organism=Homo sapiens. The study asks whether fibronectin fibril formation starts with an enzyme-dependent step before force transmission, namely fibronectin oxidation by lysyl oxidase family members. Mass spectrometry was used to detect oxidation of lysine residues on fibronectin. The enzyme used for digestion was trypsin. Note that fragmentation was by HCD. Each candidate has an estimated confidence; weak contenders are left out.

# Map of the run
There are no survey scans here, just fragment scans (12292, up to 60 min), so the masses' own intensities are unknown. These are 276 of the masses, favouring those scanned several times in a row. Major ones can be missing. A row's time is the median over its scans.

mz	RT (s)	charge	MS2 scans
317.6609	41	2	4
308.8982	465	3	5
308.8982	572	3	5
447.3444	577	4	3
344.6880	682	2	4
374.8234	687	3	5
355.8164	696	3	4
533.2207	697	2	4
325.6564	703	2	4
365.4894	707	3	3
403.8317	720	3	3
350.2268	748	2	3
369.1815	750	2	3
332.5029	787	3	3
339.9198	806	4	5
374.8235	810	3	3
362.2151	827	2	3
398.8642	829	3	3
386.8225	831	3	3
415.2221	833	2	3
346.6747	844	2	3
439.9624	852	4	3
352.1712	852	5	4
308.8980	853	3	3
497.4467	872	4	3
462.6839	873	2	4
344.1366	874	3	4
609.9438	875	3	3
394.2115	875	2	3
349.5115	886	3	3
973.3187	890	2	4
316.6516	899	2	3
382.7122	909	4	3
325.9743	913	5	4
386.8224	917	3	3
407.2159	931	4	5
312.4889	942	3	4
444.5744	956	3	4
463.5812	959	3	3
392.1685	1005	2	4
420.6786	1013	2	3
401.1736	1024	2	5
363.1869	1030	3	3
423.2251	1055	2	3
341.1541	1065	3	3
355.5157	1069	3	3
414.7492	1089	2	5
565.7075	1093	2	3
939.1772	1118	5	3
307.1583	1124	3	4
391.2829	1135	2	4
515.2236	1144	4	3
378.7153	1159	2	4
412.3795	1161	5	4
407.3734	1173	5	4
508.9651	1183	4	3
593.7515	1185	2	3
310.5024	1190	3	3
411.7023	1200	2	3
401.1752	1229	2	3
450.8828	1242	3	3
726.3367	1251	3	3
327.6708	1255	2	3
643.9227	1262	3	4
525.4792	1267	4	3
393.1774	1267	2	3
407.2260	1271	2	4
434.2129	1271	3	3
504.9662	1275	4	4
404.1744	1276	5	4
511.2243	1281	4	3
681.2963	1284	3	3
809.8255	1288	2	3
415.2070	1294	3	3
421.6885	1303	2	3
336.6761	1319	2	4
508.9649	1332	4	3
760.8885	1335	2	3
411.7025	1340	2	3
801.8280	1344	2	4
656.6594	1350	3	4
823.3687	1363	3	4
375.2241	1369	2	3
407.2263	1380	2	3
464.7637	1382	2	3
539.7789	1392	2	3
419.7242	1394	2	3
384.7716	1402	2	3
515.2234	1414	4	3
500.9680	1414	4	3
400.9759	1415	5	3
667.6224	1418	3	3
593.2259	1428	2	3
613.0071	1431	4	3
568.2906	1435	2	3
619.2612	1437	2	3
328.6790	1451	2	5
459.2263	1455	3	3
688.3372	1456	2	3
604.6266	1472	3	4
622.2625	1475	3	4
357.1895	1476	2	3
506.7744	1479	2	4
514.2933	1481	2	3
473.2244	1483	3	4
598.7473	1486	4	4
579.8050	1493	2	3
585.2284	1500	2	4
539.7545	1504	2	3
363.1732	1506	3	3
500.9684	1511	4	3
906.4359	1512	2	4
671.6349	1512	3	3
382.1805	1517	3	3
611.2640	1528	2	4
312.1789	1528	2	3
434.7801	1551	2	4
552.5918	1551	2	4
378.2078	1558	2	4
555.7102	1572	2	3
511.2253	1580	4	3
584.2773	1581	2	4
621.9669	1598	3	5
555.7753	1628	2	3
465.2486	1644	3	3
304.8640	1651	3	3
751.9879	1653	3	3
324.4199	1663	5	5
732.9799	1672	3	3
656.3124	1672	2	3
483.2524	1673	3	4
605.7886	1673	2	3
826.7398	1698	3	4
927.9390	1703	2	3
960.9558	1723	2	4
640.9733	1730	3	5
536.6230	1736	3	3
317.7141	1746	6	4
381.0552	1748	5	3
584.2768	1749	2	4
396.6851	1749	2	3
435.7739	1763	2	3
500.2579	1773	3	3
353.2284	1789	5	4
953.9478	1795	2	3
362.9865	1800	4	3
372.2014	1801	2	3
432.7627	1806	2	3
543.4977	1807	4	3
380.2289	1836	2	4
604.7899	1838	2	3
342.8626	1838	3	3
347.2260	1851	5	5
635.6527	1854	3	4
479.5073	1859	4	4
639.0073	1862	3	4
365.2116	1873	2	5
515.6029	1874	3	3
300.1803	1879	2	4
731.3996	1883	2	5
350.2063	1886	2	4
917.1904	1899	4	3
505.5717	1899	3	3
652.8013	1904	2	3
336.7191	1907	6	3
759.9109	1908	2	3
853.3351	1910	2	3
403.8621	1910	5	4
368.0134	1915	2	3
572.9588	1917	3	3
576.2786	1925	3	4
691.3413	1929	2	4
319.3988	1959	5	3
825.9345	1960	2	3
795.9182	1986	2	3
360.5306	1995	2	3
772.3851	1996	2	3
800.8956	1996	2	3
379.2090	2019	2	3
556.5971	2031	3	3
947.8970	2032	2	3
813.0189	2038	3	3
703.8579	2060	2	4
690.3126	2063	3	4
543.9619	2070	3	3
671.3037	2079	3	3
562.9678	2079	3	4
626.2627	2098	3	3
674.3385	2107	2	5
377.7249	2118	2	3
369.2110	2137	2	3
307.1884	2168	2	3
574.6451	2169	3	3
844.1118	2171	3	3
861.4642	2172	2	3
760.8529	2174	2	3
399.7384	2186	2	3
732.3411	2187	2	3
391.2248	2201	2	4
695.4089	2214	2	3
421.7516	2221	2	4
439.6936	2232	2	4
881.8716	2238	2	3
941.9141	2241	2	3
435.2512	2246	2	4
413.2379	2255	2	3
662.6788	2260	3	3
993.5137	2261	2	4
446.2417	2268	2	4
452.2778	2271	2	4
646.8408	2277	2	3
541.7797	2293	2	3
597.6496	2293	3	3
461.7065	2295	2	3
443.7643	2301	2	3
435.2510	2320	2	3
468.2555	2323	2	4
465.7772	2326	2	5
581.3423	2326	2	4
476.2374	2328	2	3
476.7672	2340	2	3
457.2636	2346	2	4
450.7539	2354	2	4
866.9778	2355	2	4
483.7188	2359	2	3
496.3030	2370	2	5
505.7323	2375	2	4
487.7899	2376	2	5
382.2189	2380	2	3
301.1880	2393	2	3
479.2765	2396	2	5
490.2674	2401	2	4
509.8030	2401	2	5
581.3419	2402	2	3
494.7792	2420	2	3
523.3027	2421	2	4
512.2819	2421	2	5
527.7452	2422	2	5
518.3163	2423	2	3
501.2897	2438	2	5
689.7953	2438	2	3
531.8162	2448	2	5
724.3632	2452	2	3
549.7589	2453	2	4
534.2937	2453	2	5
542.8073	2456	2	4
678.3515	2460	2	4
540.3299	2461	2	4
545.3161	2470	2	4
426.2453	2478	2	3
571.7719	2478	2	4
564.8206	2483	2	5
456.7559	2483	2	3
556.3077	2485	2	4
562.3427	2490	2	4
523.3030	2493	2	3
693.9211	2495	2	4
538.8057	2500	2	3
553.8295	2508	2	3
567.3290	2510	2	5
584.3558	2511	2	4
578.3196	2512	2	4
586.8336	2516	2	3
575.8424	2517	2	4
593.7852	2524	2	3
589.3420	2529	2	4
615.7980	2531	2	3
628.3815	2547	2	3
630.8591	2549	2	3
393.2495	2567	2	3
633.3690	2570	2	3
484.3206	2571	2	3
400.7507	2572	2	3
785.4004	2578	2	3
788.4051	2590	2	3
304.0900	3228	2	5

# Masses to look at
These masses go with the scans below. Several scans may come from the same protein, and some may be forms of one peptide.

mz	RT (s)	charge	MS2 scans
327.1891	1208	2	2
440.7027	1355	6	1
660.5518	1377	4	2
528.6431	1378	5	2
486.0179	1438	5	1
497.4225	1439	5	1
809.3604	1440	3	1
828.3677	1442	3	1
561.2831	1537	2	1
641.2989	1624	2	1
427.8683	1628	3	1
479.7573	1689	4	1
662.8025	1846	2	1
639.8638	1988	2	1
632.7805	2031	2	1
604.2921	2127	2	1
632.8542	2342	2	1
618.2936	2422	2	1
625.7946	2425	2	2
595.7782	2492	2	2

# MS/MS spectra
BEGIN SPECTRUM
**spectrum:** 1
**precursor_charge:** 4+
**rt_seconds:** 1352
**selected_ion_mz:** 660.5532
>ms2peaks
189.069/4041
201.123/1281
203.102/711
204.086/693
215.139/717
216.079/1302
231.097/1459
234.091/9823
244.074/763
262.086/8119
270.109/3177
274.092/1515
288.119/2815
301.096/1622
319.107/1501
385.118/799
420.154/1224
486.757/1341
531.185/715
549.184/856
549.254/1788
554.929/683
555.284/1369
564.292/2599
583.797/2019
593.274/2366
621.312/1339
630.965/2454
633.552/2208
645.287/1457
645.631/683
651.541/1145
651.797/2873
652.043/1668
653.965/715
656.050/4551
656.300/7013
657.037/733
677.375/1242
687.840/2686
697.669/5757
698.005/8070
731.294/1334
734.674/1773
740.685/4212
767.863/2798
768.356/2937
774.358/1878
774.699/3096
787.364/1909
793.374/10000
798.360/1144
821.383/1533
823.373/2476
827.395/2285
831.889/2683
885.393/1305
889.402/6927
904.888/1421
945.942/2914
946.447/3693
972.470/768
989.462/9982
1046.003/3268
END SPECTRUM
Ranked matches:
1) C(+57.02)TGTELSLDQC(+57.02)AHH(+57.02)GTHITC(+57.02)KR [25%]
2) C(+57.02)TGTELSLDQC(+57.02)AHHGTH(+57.02)ITC(+57.02)KR [25%]
3) C(+57.02)TGTELSLDQC(+57.02)AH(+57.02)HGTHITC(+57.02)KR [20%]
The fragments leave the site open.
Source protein: Lysyl oxidase homolog 3 (LOXL3, P58215), if the peptide is right
Fragment annotation (first sequence): 201.123: int(LS); 203.102: int(TE-CO); 215.139: int(IT); 231.097: int(TE); 234.091: a2; 244.074: b2-H2O; 262.086: b2; 270.109: int(GTE-H2O); 288.119: int(GTE); 301.096: b3-H2O; 319.107: b3; 420.154: b4; 486.757: y8++; 531.185: b5-H2O; 554.929: y13+++; 564.292: y4; 583.797: y9++; 593.274: y14+++; 630.965: y15+++; 656.050: p-H2O++++; 656.300: p-NH3++++; 677.375: y5; 687.840: y11++; 697.669: y17+++; 698.005: y17+++ 13C; 740.685: y18+++; 767.863: y12++; 793.374: y20+++; 823.373: y13-NH3++; 831.889: y13++; 889.402: y14++; 945.942: y15++; 946.447: y15++ 13C; 989.462: y16++; 1046.003: y17++

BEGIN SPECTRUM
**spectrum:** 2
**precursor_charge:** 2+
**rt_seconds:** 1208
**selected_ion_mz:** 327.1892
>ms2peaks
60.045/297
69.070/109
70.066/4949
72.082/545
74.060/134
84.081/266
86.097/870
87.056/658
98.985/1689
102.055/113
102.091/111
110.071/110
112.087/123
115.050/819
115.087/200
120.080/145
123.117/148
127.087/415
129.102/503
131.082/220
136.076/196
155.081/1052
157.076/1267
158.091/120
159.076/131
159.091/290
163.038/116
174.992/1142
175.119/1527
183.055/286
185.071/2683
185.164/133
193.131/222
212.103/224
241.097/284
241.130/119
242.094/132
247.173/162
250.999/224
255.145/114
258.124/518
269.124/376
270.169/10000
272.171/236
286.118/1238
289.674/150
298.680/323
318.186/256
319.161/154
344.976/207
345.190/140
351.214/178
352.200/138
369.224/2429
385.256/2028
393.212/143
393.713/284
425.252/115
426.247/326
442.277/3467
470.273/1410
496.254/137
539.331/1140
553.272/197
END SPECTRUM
Ranked matches:
1) GGPGPLR [95%]
Source protein: Lysyl oxidase homolog 3 (LOXL3, P58215) (or a close relative)
Fragment annotation: 70.066: imm P; 86.097: imm L/I; 87.056: a2; 112.087: imm R-NH3; 115.050: b2; 127.087: int(GP-CO); 155.081: int(GP); 158.091: y1-NH3; 175.119: y1; 212.103: b3; 241.130: a4; 269.124: b4; 270.169: y5++; 298.680: y6++; 318.186: p-H2O++; 385.256: y3; 425.252: y4-NH3; 442.277: y4; 539.331: y5

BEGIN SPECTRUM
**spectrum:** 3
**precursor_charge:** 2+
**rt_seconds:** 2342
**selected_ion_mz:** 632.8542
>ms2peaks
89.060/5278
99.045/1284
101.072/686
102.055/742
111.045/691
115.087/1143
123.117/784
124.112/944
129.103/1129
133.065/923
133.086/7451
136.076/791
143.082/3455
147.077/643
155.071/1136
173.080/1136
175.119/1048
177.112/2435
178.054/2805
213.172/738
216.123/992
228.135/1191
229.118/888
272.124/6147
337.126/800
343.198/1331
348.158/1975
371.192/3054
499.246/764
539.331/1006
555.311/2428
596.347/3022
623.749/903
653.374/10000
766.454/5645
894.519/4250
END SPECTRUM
Ranked matches:
1) (+43.01)-VEVQIGGPGPLR [85%]
Source protein: Lysyl oxidase homolog 3 (LOXL3, P58215)
Fragment annotation: 101.072: imm Q; 102.055: imm E; 115.087: a1; 143.082: b1; 175.119: y1; 228.135: int(VQ); 229.118: int(EV); 272.124: b2; 343.198: a3; 371.192: b3; 499.246: b4; 539.331: y5; 596.347: y6; 653.374: y7; 766.454: y8; 894.519: y9

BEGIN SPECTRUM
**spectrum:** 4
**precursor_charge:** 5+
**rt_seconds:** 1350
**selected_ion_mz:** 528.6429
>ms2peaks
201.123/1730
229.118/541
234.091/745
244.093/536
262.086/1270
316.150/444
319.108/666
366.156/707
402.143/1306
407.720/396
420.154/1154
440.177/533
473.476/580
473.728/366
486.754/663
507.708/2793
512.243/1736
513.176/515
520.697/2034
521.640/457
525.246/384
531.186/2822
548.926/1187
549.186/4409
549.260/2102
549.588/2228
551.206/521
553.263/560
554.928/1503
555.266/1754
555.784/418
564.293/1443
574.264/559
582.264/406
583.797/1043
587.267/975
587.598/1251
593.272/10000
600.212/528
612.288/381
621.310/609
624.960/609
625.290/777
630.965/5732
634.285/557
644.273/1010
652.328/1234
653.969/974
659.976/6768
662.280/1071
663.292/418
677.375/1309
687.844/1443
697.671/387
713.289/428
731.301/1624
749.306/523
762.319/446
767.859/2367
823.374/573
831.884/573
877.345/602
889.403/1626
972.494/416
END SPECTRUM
Ranked matches:
1) C(+57.02)TGTELSLDQC(+57.02)AHH(+57.02)GTHITC(+57.02)KR [60%]
2) C(+57.02)TGTELSLDQC(+57.02)AHHGTH(+57.02)ITC(+57.02)KR [10%]
The fragments leave the site open.
Source protein: Lysyl oxidase homolog 3 (LOXL3, P58215), if the peptide is right
Fragment annotation (first sequence): 201.123: int(LS); 229.118: int(LD); 234.091: a2; 244.093: int(DQ); 262.086: b2; 316.150: int(SLD); 319.108: b3; 402.143: b4-H2O; 407.720: y6++; 420.154: b4; 486.754: y8++; 512.243: y12+++; 531.186: b5-H2O; 554.928: y13+++; 555.266: y13+++ 13C; 564.293: y4; 583.797: y9++; 593.272: y14+++; 630.965: y15+++; 634.285: a6; 644.273: b6-H2O; 652.328: y10++; 659.976: y16+++; 662.280: b6; 677.375: y5; 687.844: y11++; 697.671: y17+++; 731.301: b7-H2O; 749.306: b7; 767.859: y12++; 823.374: y13-NH3++; 831.884: y13++; 889.403: y14++; 972.494: y8

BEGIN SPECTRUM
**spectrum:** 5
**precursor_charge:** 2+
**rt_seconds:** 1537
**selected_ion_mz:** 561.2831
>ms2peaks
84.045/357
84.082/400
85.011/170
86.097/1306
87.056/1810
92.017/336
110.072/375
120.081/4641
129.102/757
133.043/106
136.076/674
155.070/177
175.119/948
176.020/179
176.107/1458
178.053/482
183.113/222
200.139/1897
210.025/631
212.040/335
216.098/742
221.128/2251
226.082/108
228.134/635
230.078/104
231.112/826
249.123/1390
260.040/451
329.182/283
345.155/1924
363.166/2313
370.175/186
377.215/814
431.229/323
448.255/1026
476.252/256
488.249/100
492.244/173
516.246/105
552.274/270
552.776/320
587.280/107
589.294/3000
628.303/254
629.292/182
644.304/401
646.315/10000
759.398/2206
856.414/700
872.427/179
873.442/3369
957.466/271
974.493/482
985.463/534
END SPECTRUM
Ranked matches:
1) NLPYTGAETR [85%]
Source protein: Lysyl oxidase homolog 3 (LOXL3, P58215)
Fragment annotation: 84.045: imm E-H2O; 86.097: imm L/I; 87.056: a1; 136.076: imm Y; 175.119: y1; 200.139: a2; 228.134: b2; 476.252: y4; 488.249: b4; 516.246: y5-NH3; 552.274: p-H2O++; 552.776: p-NH3++; 589.294: b5; 628.303: b6-H2O; 629.292: b6-NH3; 646.315: b6

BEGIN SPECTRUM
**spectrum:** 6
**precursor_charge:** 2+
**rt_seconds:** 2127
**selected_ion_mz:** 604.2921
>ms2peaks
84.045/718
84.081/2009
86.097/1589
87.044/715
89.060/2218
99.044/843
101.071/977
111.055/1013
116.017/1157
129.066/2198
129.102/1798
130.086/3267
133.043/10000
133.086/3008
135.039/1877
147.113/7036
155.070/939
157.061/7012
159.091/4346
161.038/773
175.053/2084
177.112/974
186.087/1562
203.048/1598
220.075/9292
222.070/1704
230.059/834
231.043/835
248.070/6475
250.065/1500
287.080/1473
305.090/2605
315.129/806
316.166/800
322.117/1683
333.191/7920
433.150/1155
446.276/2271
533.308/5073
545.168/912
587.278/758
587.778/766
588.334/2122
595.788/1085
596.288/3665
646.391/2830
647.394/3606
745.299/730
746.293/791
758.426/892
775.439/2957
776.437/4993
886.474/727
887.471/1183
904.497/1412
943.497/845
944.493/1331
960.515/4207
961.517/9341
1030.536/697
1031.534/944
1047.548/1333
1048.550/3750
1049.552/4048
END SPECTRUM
Ranked matches:
1) C(+57.02)SGQELSLWK [99%]
Source protein: Lysyl oxidase homolog 3 (LOXL3, P58215)
Fragment annotation: 84.045: imm E-H2O; 84.081: imm K-NH3; 86.097: imm L/I; 101.071: imm Q; 129.102: y1-H2O; 130.086: y1-NH3; 133.043: a1; 147.113: y1; 159.091: imm W; 186.087: int(GQ); 220.075: a2; 230.059: b2-H2O; 248.070: b2; 287.080: b3-H2O; 305.090: b3; 315.129: int(GQE); 316.166: y2-NH3; 333.191: y2; 433.150: b4; 446.276: y3; 533.308: y4; 545.168: b5-NH3; 646.391: y5; 775.439: y6; 886.474: y7-NH3; 960.515: y8; 1047.548: y9

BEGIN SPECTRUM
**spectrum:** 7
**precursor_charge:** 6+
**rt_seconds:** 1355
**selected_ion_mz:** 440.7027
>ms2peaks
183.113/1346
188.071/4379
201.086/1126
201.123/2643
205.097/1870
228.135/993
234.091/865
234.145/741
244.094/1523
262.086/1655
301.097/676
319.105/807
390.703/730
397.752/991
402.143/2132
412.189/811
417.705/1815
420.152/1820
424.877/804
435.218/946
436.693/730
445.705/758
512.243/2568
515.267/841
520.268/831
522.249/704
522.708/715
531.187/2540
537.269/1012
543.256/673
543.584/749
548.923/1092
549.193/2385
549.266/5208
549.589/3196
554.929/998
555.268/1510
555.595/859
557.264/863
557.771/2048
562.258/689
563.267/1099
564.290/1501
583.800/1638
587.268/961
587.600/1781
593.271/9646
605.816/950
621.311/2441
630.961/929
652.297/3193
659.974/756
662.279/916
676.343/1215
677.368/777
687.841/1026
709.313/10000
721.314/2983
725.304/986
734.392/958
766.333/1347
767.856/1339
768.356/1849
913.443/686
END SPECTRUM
Ranked matches:
1) C(+57.02)TGTELSLDQC(+57.02)AHHGTHITC(+57.02)K(+57.02)R [55%]
2) C(+57.02)TGTELSLDQC(+57.02)AHHGTH(+57.02)ITC(+57.02)KR [10%]
The fragments leave the site open.
Source protein: Lysyl oxidase homolog 3 (LOXL3, P58215), if the peptide is right
Fragment annotation (first sequence): 234.091: a2; 262.086: b2; 301.097: b3-H2O; 319.105: b3; 402.143: b4-H2O; 420.152: b4; 435.218: y10+++; 512.243: y12+++; 515.267: y8++; 520.268: y3; 531.187: b5-H2O; 549.193: b5; 554.929: y13+++; 555.268: y13+++ 13C; 583.800: y9++; 593.271: y14+++; 621.311: y4; 630.961: y15+++; 659.974: y16+++; 662.279: b6; 687.841: y11++; 734.392: y5; 767.856: y12++; 768.356: y12++ 13C

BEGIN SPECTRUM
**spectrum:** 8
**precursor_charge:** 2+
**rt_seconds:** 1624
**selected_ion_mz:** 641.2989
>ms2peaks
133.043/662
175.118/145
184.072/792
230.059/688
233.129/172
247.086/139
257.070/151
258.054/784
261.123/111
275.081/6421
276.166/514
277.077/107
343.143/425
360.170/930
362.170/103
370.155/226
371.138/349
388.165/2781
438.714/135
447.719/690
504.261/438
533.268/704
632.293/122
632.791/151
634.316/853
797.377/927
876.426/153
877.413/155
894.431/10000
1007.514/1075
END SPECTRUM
Ranked matches:
1) C(+57.02)NLPYTGAETR [99%]
Source protein: Lysyl oxidase homolog 3 (LOXL3, P58215)
Fragment annotation: 133.043: a1; 175.118: y1; 233.129: int(PY-CO); 247.086: a2; 257.070: b2-H2O; 258.054: b2-NH3; 261.123: int(PY); 275.081: b2; 276.166: y2; 360.170: a3; 362.170: int(PYT); 370.155: b3-H2O; 371.138: b3-NH3; 388.165: b3; 438.714: y8-H2O++; 447.719: y8++; 504.261: y9++; 533.268: y5; 632.293: p-H2O++; 632.791: p-H2O++ 13C; 634.316: y6; 797.377: y7; 876.426: y8-H2O; 894.431: y8; 1007.514: y9

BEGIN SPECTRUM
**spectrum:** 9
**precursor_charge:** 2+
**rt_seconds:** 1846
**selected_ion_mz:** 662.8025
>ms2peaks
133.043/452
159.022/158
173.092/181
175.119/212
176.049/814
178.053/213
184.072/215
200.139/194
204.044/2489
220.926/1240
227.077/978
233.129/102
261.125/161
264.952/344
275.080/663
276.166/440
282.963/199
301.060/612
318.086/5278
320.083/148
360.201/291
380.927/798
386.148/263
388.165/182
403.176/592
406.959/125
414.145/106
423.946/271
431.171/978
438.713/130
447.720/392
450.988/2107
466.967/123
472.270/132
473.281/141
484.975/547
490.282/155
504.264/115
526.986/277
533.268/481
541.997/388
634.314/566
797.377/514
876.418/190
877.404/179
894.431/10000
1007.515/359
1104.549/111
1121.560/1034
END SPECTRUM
Relative to scan 8, this peptide measures about 43.01 Da heavier. The peaks in common include scan 8's y2, y5, y6, y7, y8, y8++, y9 and y9++. Moved by the same mass: that scan's b2 to 318.086, b3 to 431.171.
Ranked matches:
1) (+43.01)-C(+57.02)NLPYTGAETR [90%]
Source protein: Lysyl oxidase homolog 3 (LOXL3, P58215)
Fragment annotation: 133.043: imm C(cam); 175.119: y1; 176.049: a1; 204.044: b1; 233.129: int(PY-CO); 261.125: int(PY); 276.166: y2; 301.060: b2-NH3; 318.086: b2; 403.176: a3; 414.145: b3-NH3; 431.171: b3; 438.713: y8-H2O++; 447.720: y8++; 504.264: y9++; 533.268: y5; 634.314: y6; 797.377: y7; 876.418: y8-H2O; 877.404: y8-NH3; 894.431: y8; 1007.515: y9; 1121.560: y10

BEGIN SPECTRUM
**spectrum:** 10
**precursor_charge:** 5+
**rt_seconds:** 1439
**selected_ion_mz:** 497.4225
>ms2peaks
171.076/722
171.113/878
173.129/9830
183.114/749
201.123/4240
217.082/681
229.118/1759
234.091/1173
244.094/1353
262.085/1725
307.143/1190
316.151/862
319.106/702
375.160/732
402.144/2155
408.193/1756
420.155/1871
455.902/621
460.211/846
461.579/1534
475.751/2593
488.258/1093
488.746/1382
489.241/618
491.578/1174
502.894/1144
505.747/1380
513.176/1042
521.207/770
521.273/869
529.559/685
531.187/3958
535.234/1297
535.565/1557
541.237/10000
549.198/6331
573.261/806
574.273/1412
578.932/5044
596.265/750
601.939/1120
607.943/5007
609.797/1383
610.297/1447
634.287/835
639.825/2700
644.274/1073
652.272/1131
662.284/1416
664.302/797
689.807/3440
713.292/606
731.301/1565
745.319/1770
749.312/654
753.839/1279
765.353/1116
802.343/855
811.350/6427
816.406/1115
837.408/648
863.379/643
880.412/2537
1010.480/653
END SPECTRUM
Ranked matches:
1) C(+57.02)TGTELSLDQC(+57.02)AHH(+57.02)GTHITC(+57.02)K [45%]
2) C(+57.02)TGTELSLDQC(+57.02)AHHGTH(+57.02)ITC(+57.02)K [30%]
The fragments leave the site open.
Source protein: Lysyl oxidase homolog 3 (LOXL3, P58215), if the peptide is right
Fragment annotation (first sequence): 173.129: int(LS-CO); 183.114: int(LS-H2O); 201.123: int(LS); 229.118: int(LD); 234.091: a2; 244.094: int(DQ); 262.085: b2; 307.143: y2; 316.151: int(SLD); 319.106: b3; 402.144: b4-H2O; 408.193: y3; 420.155: b4; 460.211: y11+++; 502.894: y12+++; 505.747: y8++; 521.207: a5; 521.273: y4; 531.187: b5-H2O; 541.237: y13+++; 549.198: b5; 574.273: y9++; 578.932: y14+++; 607.943: y15+++; 609.797: y10++; 610.297: y10++ 13C; 634.287: a6; 644.274: b6-H2O; 662.284: b6; 689.807: y11++; 731.301: b7-H2O; 745.319: y12-NH3++; 749.312: b7; 753.839: y12++; 802.343: y13-H2O++; 811.350: y13++; 816.406: y7; 1010.480: y8

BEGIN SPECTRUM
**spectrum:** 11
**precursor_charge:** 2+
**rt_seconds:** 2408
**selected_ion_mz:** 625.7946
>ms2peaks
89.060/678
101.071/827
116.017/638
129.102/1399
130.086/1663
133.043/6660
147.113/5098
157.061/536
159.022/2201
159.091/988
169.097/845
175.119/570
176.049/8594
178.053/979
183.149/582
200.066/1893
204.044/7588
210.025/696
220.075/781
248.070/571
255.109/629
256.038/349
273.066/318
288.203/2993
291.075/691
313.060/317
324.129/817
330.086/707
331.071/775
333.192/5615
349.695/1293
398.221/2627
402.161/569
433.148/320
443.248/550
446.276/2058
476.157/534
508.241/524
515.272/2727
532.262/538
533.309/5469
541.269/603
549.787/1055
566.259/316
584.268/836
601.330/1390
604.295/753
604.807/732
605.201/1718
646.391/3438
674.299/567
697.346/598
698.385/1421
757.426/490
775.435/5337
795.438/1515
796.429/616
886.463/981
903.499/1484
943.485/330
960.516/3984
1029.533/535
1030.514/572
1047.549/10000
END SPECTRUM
Relative to scan 6, the neutral mass is about 43.00 Da heavier. Recurring here: that scan's y1, y2, y3, y4, y5, y6, y8 and y9. Shifted by that mass: that scan's b2 to 291.075, b4 to 476.157.
Ranked matches:
1) (+43.01)-C(+57.02)SGQELSLWK [90%]
Source protein: Lysyl oxidase homolog 3 (LOXL3, P58215)
Fragment annotation: 101.071: imm Q; 129.102: y1-H2O; 130.086: y1-NH3; 133.043: imm C(cam); 147.113: y1; 159.091: imm W; 176.049: a1; 204.044: b1; 273.066: b2-H2O; 291.075: b2; 330.086: b3-H2O; 333.192: y2; 402.161: int(SGQE); 443.248: y7-H2O++; 446.276: y3; 476.157: b4; 515.272: y9-H2O++; 533.309: y4; 605.201: b5; 646.391: y5; 757.426: y6-H2O; 775.435: y6; 886.463: y7-NH3; 903.499: y7; 943.485: y8-NH3; 960.516: y8; 1029.533: y9-H2O; 1030.514: y9-NH3; 1047.549: y9

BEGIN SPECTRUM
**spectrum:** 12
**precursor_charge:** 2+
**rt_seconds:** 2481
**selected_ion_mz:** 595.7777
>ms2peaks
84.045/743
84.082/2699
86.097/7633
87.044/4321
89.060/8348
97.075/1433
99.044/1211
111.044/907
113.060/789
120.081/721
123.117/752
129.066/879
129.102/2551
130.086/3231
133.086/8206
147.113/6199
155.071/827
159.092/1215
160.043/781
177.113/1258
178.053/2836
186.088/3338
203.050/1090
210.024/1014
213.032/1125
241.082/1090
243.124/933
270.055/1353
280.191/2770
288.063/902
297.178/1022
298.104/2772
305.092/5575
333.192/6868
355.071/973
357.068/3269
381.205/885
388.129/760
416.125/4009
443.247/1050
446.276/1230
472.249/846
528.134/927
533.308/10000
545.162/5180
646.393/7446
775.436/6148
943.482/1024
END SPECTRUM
Against scan 6, this peptide measures about 17.03 Da lighter. Recurring here: that scan's b3, y1, y2, y3, y4, y5 and y6. Moved by the same mass: that scan's b4 to 416.125, y8 to 943.482.
Ranked matches:
1) C(+57.02)SGQ(-17.03)ELSLWK [50%]
Source protein: Lysyl oxidase homolog 3 (LOXL3, P58215), if the peptide is right
Fragment annotation: 84.045: imm E-H2O; 84.082: imm K-NH3; 86.097: imm L/I; 129.102: y1-H2O; 130.086: y1-NH3; 147.113: y1; 159.092: imm W; 241.082: int(Q(-17.03)E); 298.104: int(GQ(-17.03)E); 305.092: b3; 333.192: y2; 388.129: a4; 416.125: b4; 443.247: int(ELSL); 446.276: y3; 472.249: y8++; 528.134: b5-NH3; 533.308: y4; 545.162: b5; 646.393: y5; 775.436: y6; 943.482: y8

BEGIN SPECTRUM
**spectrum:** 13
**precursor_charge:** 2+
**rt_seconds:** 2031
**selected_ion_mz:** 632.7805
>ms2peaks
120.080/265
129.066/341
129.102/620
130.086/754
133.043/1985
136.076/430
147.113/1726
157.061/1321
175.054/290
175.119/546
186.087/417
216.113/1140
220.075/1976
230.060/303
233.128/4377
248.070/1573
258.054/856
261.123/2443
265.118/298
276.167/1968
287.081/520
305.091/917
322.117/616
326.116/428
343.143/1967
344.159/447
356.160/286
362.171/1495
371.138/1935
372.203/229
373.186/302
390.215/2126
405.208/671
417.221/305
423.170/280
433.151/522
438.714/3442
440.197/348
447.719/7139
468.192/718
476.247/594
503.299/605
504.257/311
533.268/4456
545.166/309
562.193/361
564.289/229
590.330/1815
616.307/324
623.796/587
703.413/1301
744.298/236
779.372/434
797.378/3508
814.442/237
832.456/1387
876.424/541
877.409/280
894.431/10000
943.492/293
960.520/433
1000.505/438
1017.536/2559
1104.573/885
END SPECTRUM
Relative to scan 8, this peptide measures about 17.04 Da lighter. Recurring here: scan 8's y1, y2, y5, y7, y8, y8++ and y9++.
Ranked matches:
1) C(+57.02)N(-17.03)LPYTGAETR [90%]
Source protein: Lysyl oxidase homolog 3 (LOXL3, P58215)
Fragment annotation: 129.066: int(GA); 133.043: a1; 136.076: imm Y; 175.119: y1; 230.060: a2; 233.128: int(PY-CO); 258.054: b2; 261.123: int(PY); 265.118: int(YT); 276.167: y2; 343.143: a3; 344.159: int(PYT-H2O); 362.171: int(PYT); 371.138: b3; 405.208: y3; 438.714: y8-H2O++; 440.197: a4; 447.719: y8++; 468.192: b4; 476.247: y4; 504.257: y9++; 533.268: y5; 616.307: y6-H2O; 779.372: y7-H2O; 797.378: y7; 876.424: y8-H2O; 877.409: y8-NH3; 894.431: y8

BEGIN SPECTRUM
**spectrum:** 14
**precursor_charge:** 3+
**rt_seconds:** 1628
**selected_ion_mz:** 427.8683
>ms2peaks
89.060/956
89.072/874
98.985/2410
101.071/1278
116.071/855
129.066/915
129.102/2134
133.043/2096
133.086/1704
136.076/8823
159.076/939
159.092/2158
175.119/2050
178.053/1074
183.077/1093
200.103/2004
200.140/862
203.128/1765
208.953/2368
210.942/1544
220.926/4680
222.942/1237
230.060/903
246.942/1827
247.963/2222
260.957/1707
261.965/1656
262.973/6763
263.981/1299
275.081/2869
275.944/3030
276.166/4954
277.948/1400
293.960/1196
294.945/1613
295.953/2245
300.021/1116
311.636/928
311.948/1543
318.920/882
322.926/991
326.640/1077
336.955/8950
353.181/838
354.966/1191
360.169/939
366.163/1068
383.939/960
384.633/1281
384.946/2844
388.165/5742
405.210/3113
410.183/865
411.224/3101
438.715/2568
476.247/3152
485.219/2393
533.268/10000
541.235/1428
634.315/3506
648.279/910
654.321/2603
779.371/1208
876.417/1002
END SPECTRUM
Same neutral mass as scan 8, in a different charge state and at about the same time. Shared peaks include that scan's b2, b3, y1, y2, y5 and y6.
Ranked matches:
1) C(+57.02)NLPYTGAETR [99%]
Source protein: Lysyl oxidase homolog 3 (LOXL3, P58215)
Fragment annotation: 133.043: a1; 136.076: imm Y; 175.119: y1; 275.081: b2; 276.166: y2; 360.169: a3; 388.165: b3; 405.210: y3; 438.715: y8-H2O++; 476.247: y4; 485.219: b4; 533.268: y5; 634.315: y6; 648.279: b5; 779.371: y7-H2O; 876.417: y8-H2O

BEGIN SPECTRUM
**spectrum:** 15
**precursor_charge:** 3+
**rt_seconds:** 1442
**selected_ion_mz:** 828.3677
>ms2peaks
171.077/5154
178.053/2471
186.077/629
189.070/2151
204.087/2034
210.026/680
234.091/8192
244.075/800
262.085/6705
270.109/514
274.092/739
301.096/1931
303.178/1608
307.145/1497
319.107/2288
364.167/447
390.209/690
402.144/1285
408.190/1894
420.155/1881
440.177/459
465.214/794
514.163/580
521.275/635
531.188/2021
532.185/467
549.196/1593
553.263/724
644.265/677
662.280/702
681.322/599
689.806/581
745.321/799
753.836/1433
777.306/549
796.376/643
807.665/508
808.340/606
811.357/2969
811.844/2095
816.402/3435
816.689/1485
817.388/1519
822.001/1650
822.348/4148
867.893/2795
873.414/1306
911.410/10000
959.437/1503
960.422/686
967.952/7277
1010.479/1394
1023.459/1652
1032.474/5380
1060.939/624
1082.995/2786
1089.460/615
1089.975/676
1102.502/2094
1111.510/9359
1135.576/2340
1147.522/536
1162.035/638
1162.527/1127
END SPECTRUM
Ranked matches:
1) C(+57.02)TGTELSLDQC(+57.02)AHHGTH(+57.02)ITC(+57.02)K [50%]
2) C(+57.02)TGTELSLDQC(+57.02)AHH(+57.02)GTHITC(+57.02)K [20%]
The fragments leave the site open.
Source protein: Lysyl oxidase homolog 3 (LOXL3, P58215), if the peptide is right
Fragment annotation (first sequence): 234.091: a2; 244.075: b2-H2O; 262.085: b2; 301.096: b3-H2O; 307.145: y2; 319.107: b3; 402.144: b4-H2O; 408.190: y3; 420.155: b4; 521.275: y4; 531.188: b5-H2O; 549.196: b5; 644.265: b6-H2O; 662.280: b6; 689.806: y11++; 745.321: y12-NH3++; 753.836: y12++; 811.357: y13++; 816.402: y6; 867.893: y14++; 873.414: y7; 911.410: y15++; 959.437: y16-NH3++; 967.952: y16++; 1010.479: y8; 1023.459: y17-H2O++; 1032.474: y17++; 1082.995: y18++; 1102.502: y19-H2O++; 1111.510: y19++; 1162.035: y20++; 1162.527: y20++ 13C

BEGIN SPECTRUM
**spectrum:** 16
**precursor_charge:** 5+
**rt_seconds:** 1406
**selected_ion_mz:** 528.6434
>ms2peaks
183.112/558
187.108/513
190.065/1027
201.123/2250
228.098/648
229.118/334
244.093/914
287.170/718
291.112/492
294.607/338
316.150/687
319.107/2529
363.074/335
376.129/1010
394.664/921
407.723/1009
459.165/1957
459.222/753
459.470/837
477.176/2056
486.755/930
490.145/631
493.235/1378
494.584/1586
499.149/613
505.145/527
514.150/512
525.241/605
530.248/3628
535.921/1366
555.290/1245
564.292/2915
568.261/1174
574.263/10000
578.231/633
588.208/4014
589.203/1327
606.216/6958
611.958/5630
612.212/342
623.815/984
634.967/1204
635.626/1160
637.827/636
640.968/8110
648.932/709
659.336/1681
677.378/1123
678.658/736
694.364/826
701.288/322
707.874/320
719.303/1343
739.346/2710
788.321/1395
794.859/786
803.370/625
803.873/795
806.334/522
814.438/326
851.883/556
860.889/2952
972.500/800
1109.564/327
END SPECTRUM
Ranked matches:
1) (+57.02)-C(+57.02)TGTELSLDQC(+57.02)AHHGTHITC(+57.02)KR [75%]
Source protein: Lysyl oxidase homolog 3 (LOXL3, P58215), if the peptide is right
Fragment annotation: 183.112: int(LS-H2O); 190.065: a1; 201.123: int(LS); 229.118: int(LD); 244.093: int(DQ); 291.112: a2; 316.150: int(SLD); 319.107: b2; 376.129: b3; 407.723: y6++; 459.165: b4-H2O; 477.176: b4; 486.755: y8++; 493.235: y12+++; 525.241: p-NH3^5; 535.921: y13+++; 555.290: y9++; 564.292: y4; 574.263: y14+++; 588.208: b5-H2O; 606.216: b5; 611.958: y15+++; 623.815: y10++; 640.968: y16+++; 659.336: y11++; 677.378: y5; 678.658: y17+++; 701.288: b6-H2O; 719.303: b6; 739.346: y12++; 788.321: b7-H2O; 794.859: y13-NH3++; 803.370: y13++; 803.873: y13++ 13C; 806.334: b7; 814.438: y6; 851.883: y14-H2O++; 860.889: y14++; 972.500: y8; 1109.564: y9

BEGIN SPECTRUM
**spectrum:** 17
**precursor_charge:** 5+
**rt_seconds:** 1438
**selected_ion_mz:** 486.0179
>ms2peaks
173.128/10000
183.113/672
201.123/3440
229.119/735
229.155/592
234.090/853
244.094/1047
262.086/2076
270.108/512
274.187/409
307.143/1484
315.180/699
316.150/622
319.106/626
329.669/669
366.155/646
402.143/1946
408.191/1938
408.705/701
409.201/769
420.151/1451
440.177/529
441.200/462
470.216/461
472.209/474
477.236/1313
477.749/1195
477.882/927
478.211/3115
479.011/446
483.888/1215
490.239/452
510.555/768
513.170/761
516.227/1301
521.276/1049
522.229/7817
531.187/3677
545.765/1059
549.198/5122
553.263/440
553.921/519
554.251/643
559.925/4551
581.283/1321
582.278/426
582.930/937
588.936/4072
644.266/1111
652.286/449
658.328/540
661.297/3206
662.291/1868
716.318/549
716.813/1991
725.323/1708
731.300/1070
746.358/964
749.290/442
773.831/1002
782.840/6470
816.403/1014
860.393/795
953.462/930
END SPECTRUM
Ranked matches:
1) C(+57.02)TGTELSLDQC(+57.02)AHHGTHITC(+57.02)K [99%]
Source protein: Lysyl oxidase homolog 3 (LOXL3, P58215)
Fragment annotation: 173.128: int(LS-CO); 183.113: int(LS-H2O); 201.123: int(LS); 229.119: int(LD); 234.090: a2; 244.094: int(DQ); 262.086: b2; 307.143: y2; 316.150: int(SLD); 319.106: b3; 329.669: y5++; 402.143: b4-H2O; 408.191: y3; 408.705: y7++; 420.151: b4; 441.200: y11+++; 477.236: y8++; 483.888: y12+++; 521.276: y4; 522.229: y13+++; 531.187: b5-H2O; 545.765: y9++; 549.198: b5; 559.925: y14+++; 581.283: y10++; 588.936: y15+++; 644.266: b6-H2O; 652.286: y11-H2O++; 658.328: y5; 661.297: y11++; 716.318: y12-H2O++; 716.813: y12-NH3++; 725.323: y12++; 731.300: b7-H2O; 773.831: y13-H2O++; 782.840: y13++; 816.403: y7; 953.462: y8

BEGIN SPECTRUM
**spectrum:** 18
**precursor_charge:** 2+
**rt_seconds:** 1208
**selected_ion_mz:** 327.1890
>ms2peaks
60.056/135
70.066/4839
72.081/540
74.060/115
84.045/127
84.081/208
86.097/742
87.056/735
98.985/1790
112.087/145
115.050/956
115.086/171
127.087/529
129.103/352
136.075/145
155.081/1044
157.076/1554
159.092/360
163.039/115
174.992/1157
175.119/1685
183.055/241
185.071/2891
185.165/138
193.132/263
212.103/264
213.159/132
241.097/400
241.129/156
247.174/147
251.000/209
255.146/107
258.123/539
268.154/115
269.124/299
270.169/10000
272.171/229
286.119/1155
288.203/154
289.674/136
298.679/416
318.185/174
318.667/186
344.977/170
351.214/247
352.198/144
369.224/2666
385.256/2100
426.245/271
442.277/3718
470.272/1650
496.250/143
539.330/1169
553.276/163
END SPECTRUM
The same precursor as scan 2 and at about the same time. The peaks in common include scan 2's b3, b4, y1, y3, y4, y5, y5++ and y6++.
Ranked matches:
1) GGPGPLR [99%]
Source protein: Lysyl oxidase homolog 3 (LOXL3, P58215) (or a close relative)
Fragment annotation: 70.066: imm P; 86.097: imm L/I; 87.056: a2; 112.087: imm R-NH3; 115.050: b2; 127.087: int(GP-CO); 155.081: int(GP); 175.119: y1; 212.103: b3; 241.129: a4; 269.124: b4; 270.169: y5++; 288.203: y2; 298.679: y6++; 318.185: p-H2O++; 385.256: y3; 442.277: y4; 539.330: y5

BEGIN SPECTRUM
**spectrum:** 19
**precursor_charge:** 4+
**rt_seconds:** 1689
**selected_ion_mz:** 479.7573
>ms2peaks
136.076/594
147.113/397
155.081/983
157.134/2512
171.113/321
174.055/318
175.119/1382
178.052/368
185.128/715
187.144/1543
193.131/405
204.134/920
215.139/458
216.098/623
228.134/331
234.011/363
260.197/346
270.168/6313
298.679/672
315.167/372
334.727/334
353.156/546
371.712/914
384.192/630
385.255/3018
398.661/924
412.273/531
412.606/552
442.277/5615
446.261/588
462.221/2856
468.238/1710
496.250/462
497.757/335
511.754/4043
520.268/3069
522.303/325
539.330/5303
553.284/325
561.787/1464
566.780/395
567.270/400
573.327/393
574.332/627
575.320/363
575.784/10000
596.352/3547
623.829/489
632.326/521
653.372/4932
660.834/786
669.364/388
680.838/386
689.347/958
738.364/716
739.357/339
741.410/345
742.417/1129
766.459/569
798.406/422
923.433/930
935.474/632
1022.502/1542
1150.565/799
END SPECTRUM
Compared with scan 2, the neutral mass is about 1262.64 Da heavier. The peaks in common include scan 2's y1, y3, y4, y5, y5++ and y6++.
Ranked matches:
1) SQHEGRVEVQIGGPGPLR [99%]
Source protein: Lysyl oxidase homolog 3 (LOXL3, P58215)
Fragment annotation: 155.081: int(GP); 171.113: int(IG); 175.119: y1; 193.131: y3++; 216.098: b2; 228.134: int(VQ); 270.168: y5++; 298.679: y6++; 353.156: b3; 384.192: b10+++; 385.255: y3; 442.277: y4; 462.221: b8++; 511.754: b9++; 522.303: y5-NH3; 539.330: y5; 566.780: b10-H2O++; 567.270: b10-NH3++; 575.784: b10++; 596.352: y6; 632.326: b11++; 653.372: y7; 660.834: b12++; 680.838: b13-NH3++; 689.347: b13++; 766.459: y8; 923.433: b8; 1022.502: b9; 1150.565: b10

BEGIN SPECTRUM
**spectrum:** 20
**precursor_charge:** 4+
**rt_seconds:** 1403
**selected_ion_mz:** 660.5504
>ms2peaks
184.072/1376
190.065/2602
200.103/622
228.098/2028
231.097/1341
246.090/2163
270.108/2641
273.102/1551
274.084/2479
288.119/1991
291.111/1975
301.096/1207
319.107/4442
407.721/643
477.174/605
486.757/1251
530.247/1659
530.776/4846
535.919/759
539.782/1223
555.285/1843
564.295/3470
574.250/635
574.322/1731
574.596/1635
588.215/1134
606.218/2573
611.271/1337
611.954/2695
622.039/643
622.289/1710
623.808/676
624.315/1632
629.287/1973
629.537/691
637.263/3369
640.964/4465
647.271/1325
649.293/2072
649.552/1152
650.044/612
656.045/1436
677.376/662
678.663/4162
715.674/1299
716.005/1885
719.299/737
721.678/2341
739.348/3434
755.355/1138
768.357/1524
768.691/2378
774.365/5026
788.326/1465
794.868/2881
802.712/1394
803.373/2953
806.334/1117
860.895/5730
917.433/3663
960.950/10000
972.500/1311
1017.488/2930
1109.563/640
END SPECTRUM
Ranked matches:
1) (+57.02)-C(+57.02)TGTELSLDQC(+57.02)AHHGTHITC(+57.02)KR [65%]
Source protein: Lysyl oxidase homolog 3 (LOXL3, P58215), if the peptide is right
Fragment annotation: 190.065: a1; 231.097: int(TE); 270.108: int(GTE-H2O); 288.119: int(GTE); 291.111: a2; 301.096: b2-H2O; 319.107: b2; 407.721: y6++; 477.174: b4; 486.757: y8++; 535.919: y13+++; 555.285: y9++; 564.295: y4; 588.215: b5-H2O; 606.218: b5; 611.954: y15+++; 623.808: y10++; 640.964: y16+++; 656.045: p-H2O++++; 677.376: y5; 678.663: y17+++; 719.299: b6; 721.678: y18+++; 739.348: y12++; 755.355: y19+++; 774.365: y20+++; 788.326: b7-H2O; 794.868: y13-NH3++; 803.373: y13++; 806.334: b7; 860.895: y14++; 917.433: y15++; 960.950: y16++; 972.500: y8; 1017.488: y17++; 1109.563: y9

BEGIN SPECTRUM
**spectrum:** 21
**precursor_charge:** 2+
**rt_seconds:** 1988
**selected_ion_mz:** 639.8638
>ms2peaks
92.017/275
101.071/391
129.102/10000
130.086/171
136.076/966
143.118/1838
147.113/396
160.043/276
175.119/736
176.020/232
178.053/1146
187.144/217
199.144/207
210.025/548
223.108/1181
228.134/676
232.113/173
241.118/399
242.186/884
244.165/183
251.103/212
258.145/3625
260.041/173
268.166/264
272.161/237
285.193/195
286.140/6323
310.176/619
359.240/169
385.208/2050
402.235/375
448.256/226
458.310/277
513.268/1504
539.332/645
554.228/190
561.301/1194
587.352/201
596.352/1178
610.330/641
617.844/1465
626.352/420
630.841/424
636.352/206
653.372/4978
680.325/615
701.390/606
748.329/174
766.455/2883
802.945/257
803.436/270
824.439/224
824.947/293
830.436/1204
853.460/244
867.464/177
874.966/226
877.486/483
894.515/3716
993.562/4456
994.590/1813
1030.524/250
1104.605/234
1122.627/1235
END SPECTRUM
Relative to scan 3, this peptide measures about 14.02 Da heavier. Shared peaks include that scan's y1, y5, y6, y7, y8 and y9. Shifted by that mass: scan 3's b2 to 286.140, b3 to 385.208, b4 to 513.268.
Ranked matches:
1) (+57.02)-VEVQIGGPGPLR [85%]
Source protein: Lysyl oxidase homolog 3 (LOXL3, P58215)
Fragment annotation: 101.071: imm Q; 129.102: a1; 175.119: y1; 228.134: int(VQ); 258.145: a2; 268.166: int(GPL); 286.140: b2; 385.208: b3; 513.268: b4; 539.332: y5; 596.352: y6; 626.352: b5; 636.352: y7-NH3; 653.372: y7; 766.455: y8; 877.486: y9-NH3; 894.515: y9; 1104.605: b11; 1122.627: y11

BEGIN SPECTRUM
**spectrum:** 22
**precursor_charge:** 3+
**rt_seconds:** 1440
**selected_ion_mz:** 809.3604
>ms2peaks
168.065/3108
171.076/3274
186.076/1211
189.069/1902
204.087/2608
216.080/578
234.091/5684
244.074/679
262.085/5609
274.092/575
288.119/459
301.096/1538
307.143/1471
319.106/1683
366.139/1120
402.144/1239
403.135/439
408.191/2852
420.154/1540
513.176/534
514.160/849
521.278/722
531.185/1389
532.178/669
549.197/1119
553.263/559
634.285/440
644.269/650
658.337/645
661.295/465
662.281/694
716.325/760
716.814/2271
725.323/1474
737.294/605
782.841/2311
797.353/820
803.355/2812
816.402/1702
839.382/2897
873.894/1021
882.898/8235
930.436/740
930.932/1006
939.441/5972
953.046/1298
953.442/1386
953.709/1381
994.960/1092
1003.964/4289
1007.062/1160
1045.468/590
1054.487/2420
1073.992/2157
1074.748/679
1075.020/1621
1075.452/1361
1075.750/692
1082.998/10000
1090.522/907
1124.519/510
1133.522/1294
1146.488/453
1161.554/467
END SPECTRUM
The same neutral mass as scan 17, at another charge and at about the same time. Shared peaks include scan 17's y2, y3, y4, y5, y7, y11++, y12++ and y13++.
Ranked matches:
1) C(+57.02)TGTELSLDQC(+57.02)AHHGTHITC(+57.02)K [99%]
Source protein: Lysyl oxidase homolog 3 (LOXL3, P58215)
Fragment annotation: 234.091: a2; 244.074: b2-H2O; 262.085: b2; 288.119: int(GTE); 301.096: b3-H2O; 307.143: y2; 319.106: b3; 402.144: b4-H2O; 408.191: y3; 420.154: b4; 521.278: y4; 531.185: b5-H2O; 549.197: b5; 634.285: a6; 644.269: b6-H2O; 658.337: y5; 661.295: y11++; 662.281: b6; 716.325: y12-H2O++; 716.814: y12-NH3++; 725.323: y12++; 782.841: y13++; 803.355: p-H2O+++; 816.402: y7; 839.382: y14++; 873.894: y15-H2O++; 882.898: y15++; 930.436: y16-H2O++; 930.932: y16-NH3++; 939.441: y16++; 994.960: y17-H2O++; 1003.964: y17++; 1054.487: y18++; 1073.992: y19-H2O++; 1082.998: y19++; 1090.522: y9; 1124.519: y20-H2O++; 1133.522: y20++; 1161.554: y10

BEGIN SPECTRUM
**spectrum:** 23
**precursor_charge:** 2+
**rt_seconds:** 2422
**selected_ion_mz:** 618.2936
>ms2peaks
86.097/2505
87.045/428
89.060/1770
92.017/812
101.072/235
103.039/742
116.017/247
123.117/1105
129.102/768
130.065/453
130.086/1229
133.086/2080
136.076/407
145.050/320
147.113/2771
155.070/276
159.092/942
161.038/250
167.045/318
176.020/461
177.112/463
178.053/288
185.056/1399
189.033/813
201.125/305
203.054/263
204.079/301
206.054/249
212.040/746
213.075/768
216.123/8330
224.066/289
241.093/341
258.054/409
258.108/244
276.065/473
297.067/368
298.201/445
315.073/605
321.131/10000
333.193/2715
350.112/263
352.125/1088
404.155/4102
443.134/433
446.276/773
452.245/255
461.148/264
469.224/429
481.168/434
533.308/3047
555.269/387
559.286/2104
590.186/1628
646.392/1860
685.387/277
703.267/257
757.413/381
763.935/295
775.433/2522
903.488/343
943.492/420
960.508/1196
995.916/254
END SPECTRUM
Relative to scan 6, the neutral mass is about 28.00 Da heavier. Shared peaks include scan 6's y1, y2, y3, y4, y5, y6 and y8. Moved by the same mass: that scan's b2 to 276.065, b4 to 461.148.
Ranked matches:
1) (+27.99)-C(+57.02)SGQELSLWK [90%]
Source protein: Lysyl oxidase homolog 3 (LOXL3, P58215)
Fragment annotation: 86.097: imm L/I; 101.072: imm Q; 129.102: y1-H2O; 130.086: y1-NH3; 147.113: y1; 159.092: imm W; 161.038: a1; 189.033: b1; 258.054: b2-H2O; 276.065: b2; 315.073: b3-H2O; 333.193: y2; 443.134: b4-H2O; 446.276: y3; 452.245: y7++; 461.148: b4; 533.308: y4; 590.186: b5; 646.392: y5; 703.267: b6; 757.413: y6-H2O; 775.433: y6; 903.488: y7; 943.492: y8-NH3; 960.508: y8

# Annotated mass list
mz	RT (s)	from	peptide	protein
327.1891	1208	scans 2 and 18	GGPGPLR	LOXL3 (or a close relative)
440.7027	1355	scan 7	C(+57.02)TGTELSLDQC(+57.02)AHHGTHITC(+57.02)K(+57.02)R (uncertain)	LOXL3, if the peptide is right
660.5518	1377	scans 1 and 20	(+57.02)-C(+57.02)TGTELSLDQC(+57.02)AHHGTHITC(+57.02)KR (uncertain)	LOXL3, if the peptide is right
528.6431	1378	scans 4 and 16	(+57.02)-C(+57.02)TGTELSLDQC(+57.02)AHHGTHITC(+57.02)KR (uncertain)	LOXL3, if the peptide is right
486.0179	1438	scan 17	C(+57.02)TGTELSLDQC(+57.02)AHHGTHITC(+57.02)K	LOXL3
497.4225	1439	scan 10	C(+57.02)TGTELSLDQC(+57.02)AHH(+57.02)GTHITC(+57.02)K (only a guess)	LOXL3, if the peptide is right
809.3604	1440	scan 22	C(+57.02)TGTELSLDQC(+57.02)AHHGTHITC(+57.02)K	LOXL3
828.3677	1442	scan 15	C(+57.02)TGTELSLDQC(+57.02)AHHGTH(+57.02)ITC(+57.02)K (uncertain)	LOXL3, if the peptide is right
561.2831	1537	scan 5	NLPYTGAETR	LOXL3
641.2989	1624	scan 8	C(+57.02)NLPYTGAETR	LOXL3
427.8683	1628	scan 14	C(+57.02)NLPYTGAETR	LOXL3
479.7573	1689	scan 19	SQHEGRVEVQIGGPGPLR	LOXL3
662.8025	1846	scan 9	(+43.01)-C(+57.02)NLPYTGAETR	LOXL3
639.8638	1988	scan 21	(+57.02)-VEVQIGGPGPLR	LOXL3
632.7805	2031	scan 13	C(+57.02)N(-17.03)LPYTGAETR	LOXL3
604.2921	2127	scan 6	C(+57.02)SGQELSLWK	LOXL3
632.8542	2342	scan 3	(+43.01)-VEVQIGGPGPLR	LOXL3
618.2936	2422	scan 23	(+27.99)-C(+57.02)SGQELSLWK	LOXL3
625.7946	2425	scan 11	(+43.01)-C(+57.02)SGQELSLWK	LOXL3
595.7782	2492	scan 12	C(+57.02)SGQ(-17.03)ELSLWK (uncertain)	LOXL3, if the peptide is right

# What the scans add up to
- Scans 2, 3, 5, 6, 8, 9, 11, 13, 14, 17, 18, 19, 21, 22 and 23: 7 peptides of Lysyl oxidase homolog 3 (LOXL3, P58215). These scans cover residues 376-385, 406-416, 424-441 and 492-512 of its 753 residues. 1 of the peptides could also come from a close relative. Scans 1, 4, 7, 10, 12, 15, 16 and 20 may belong here too.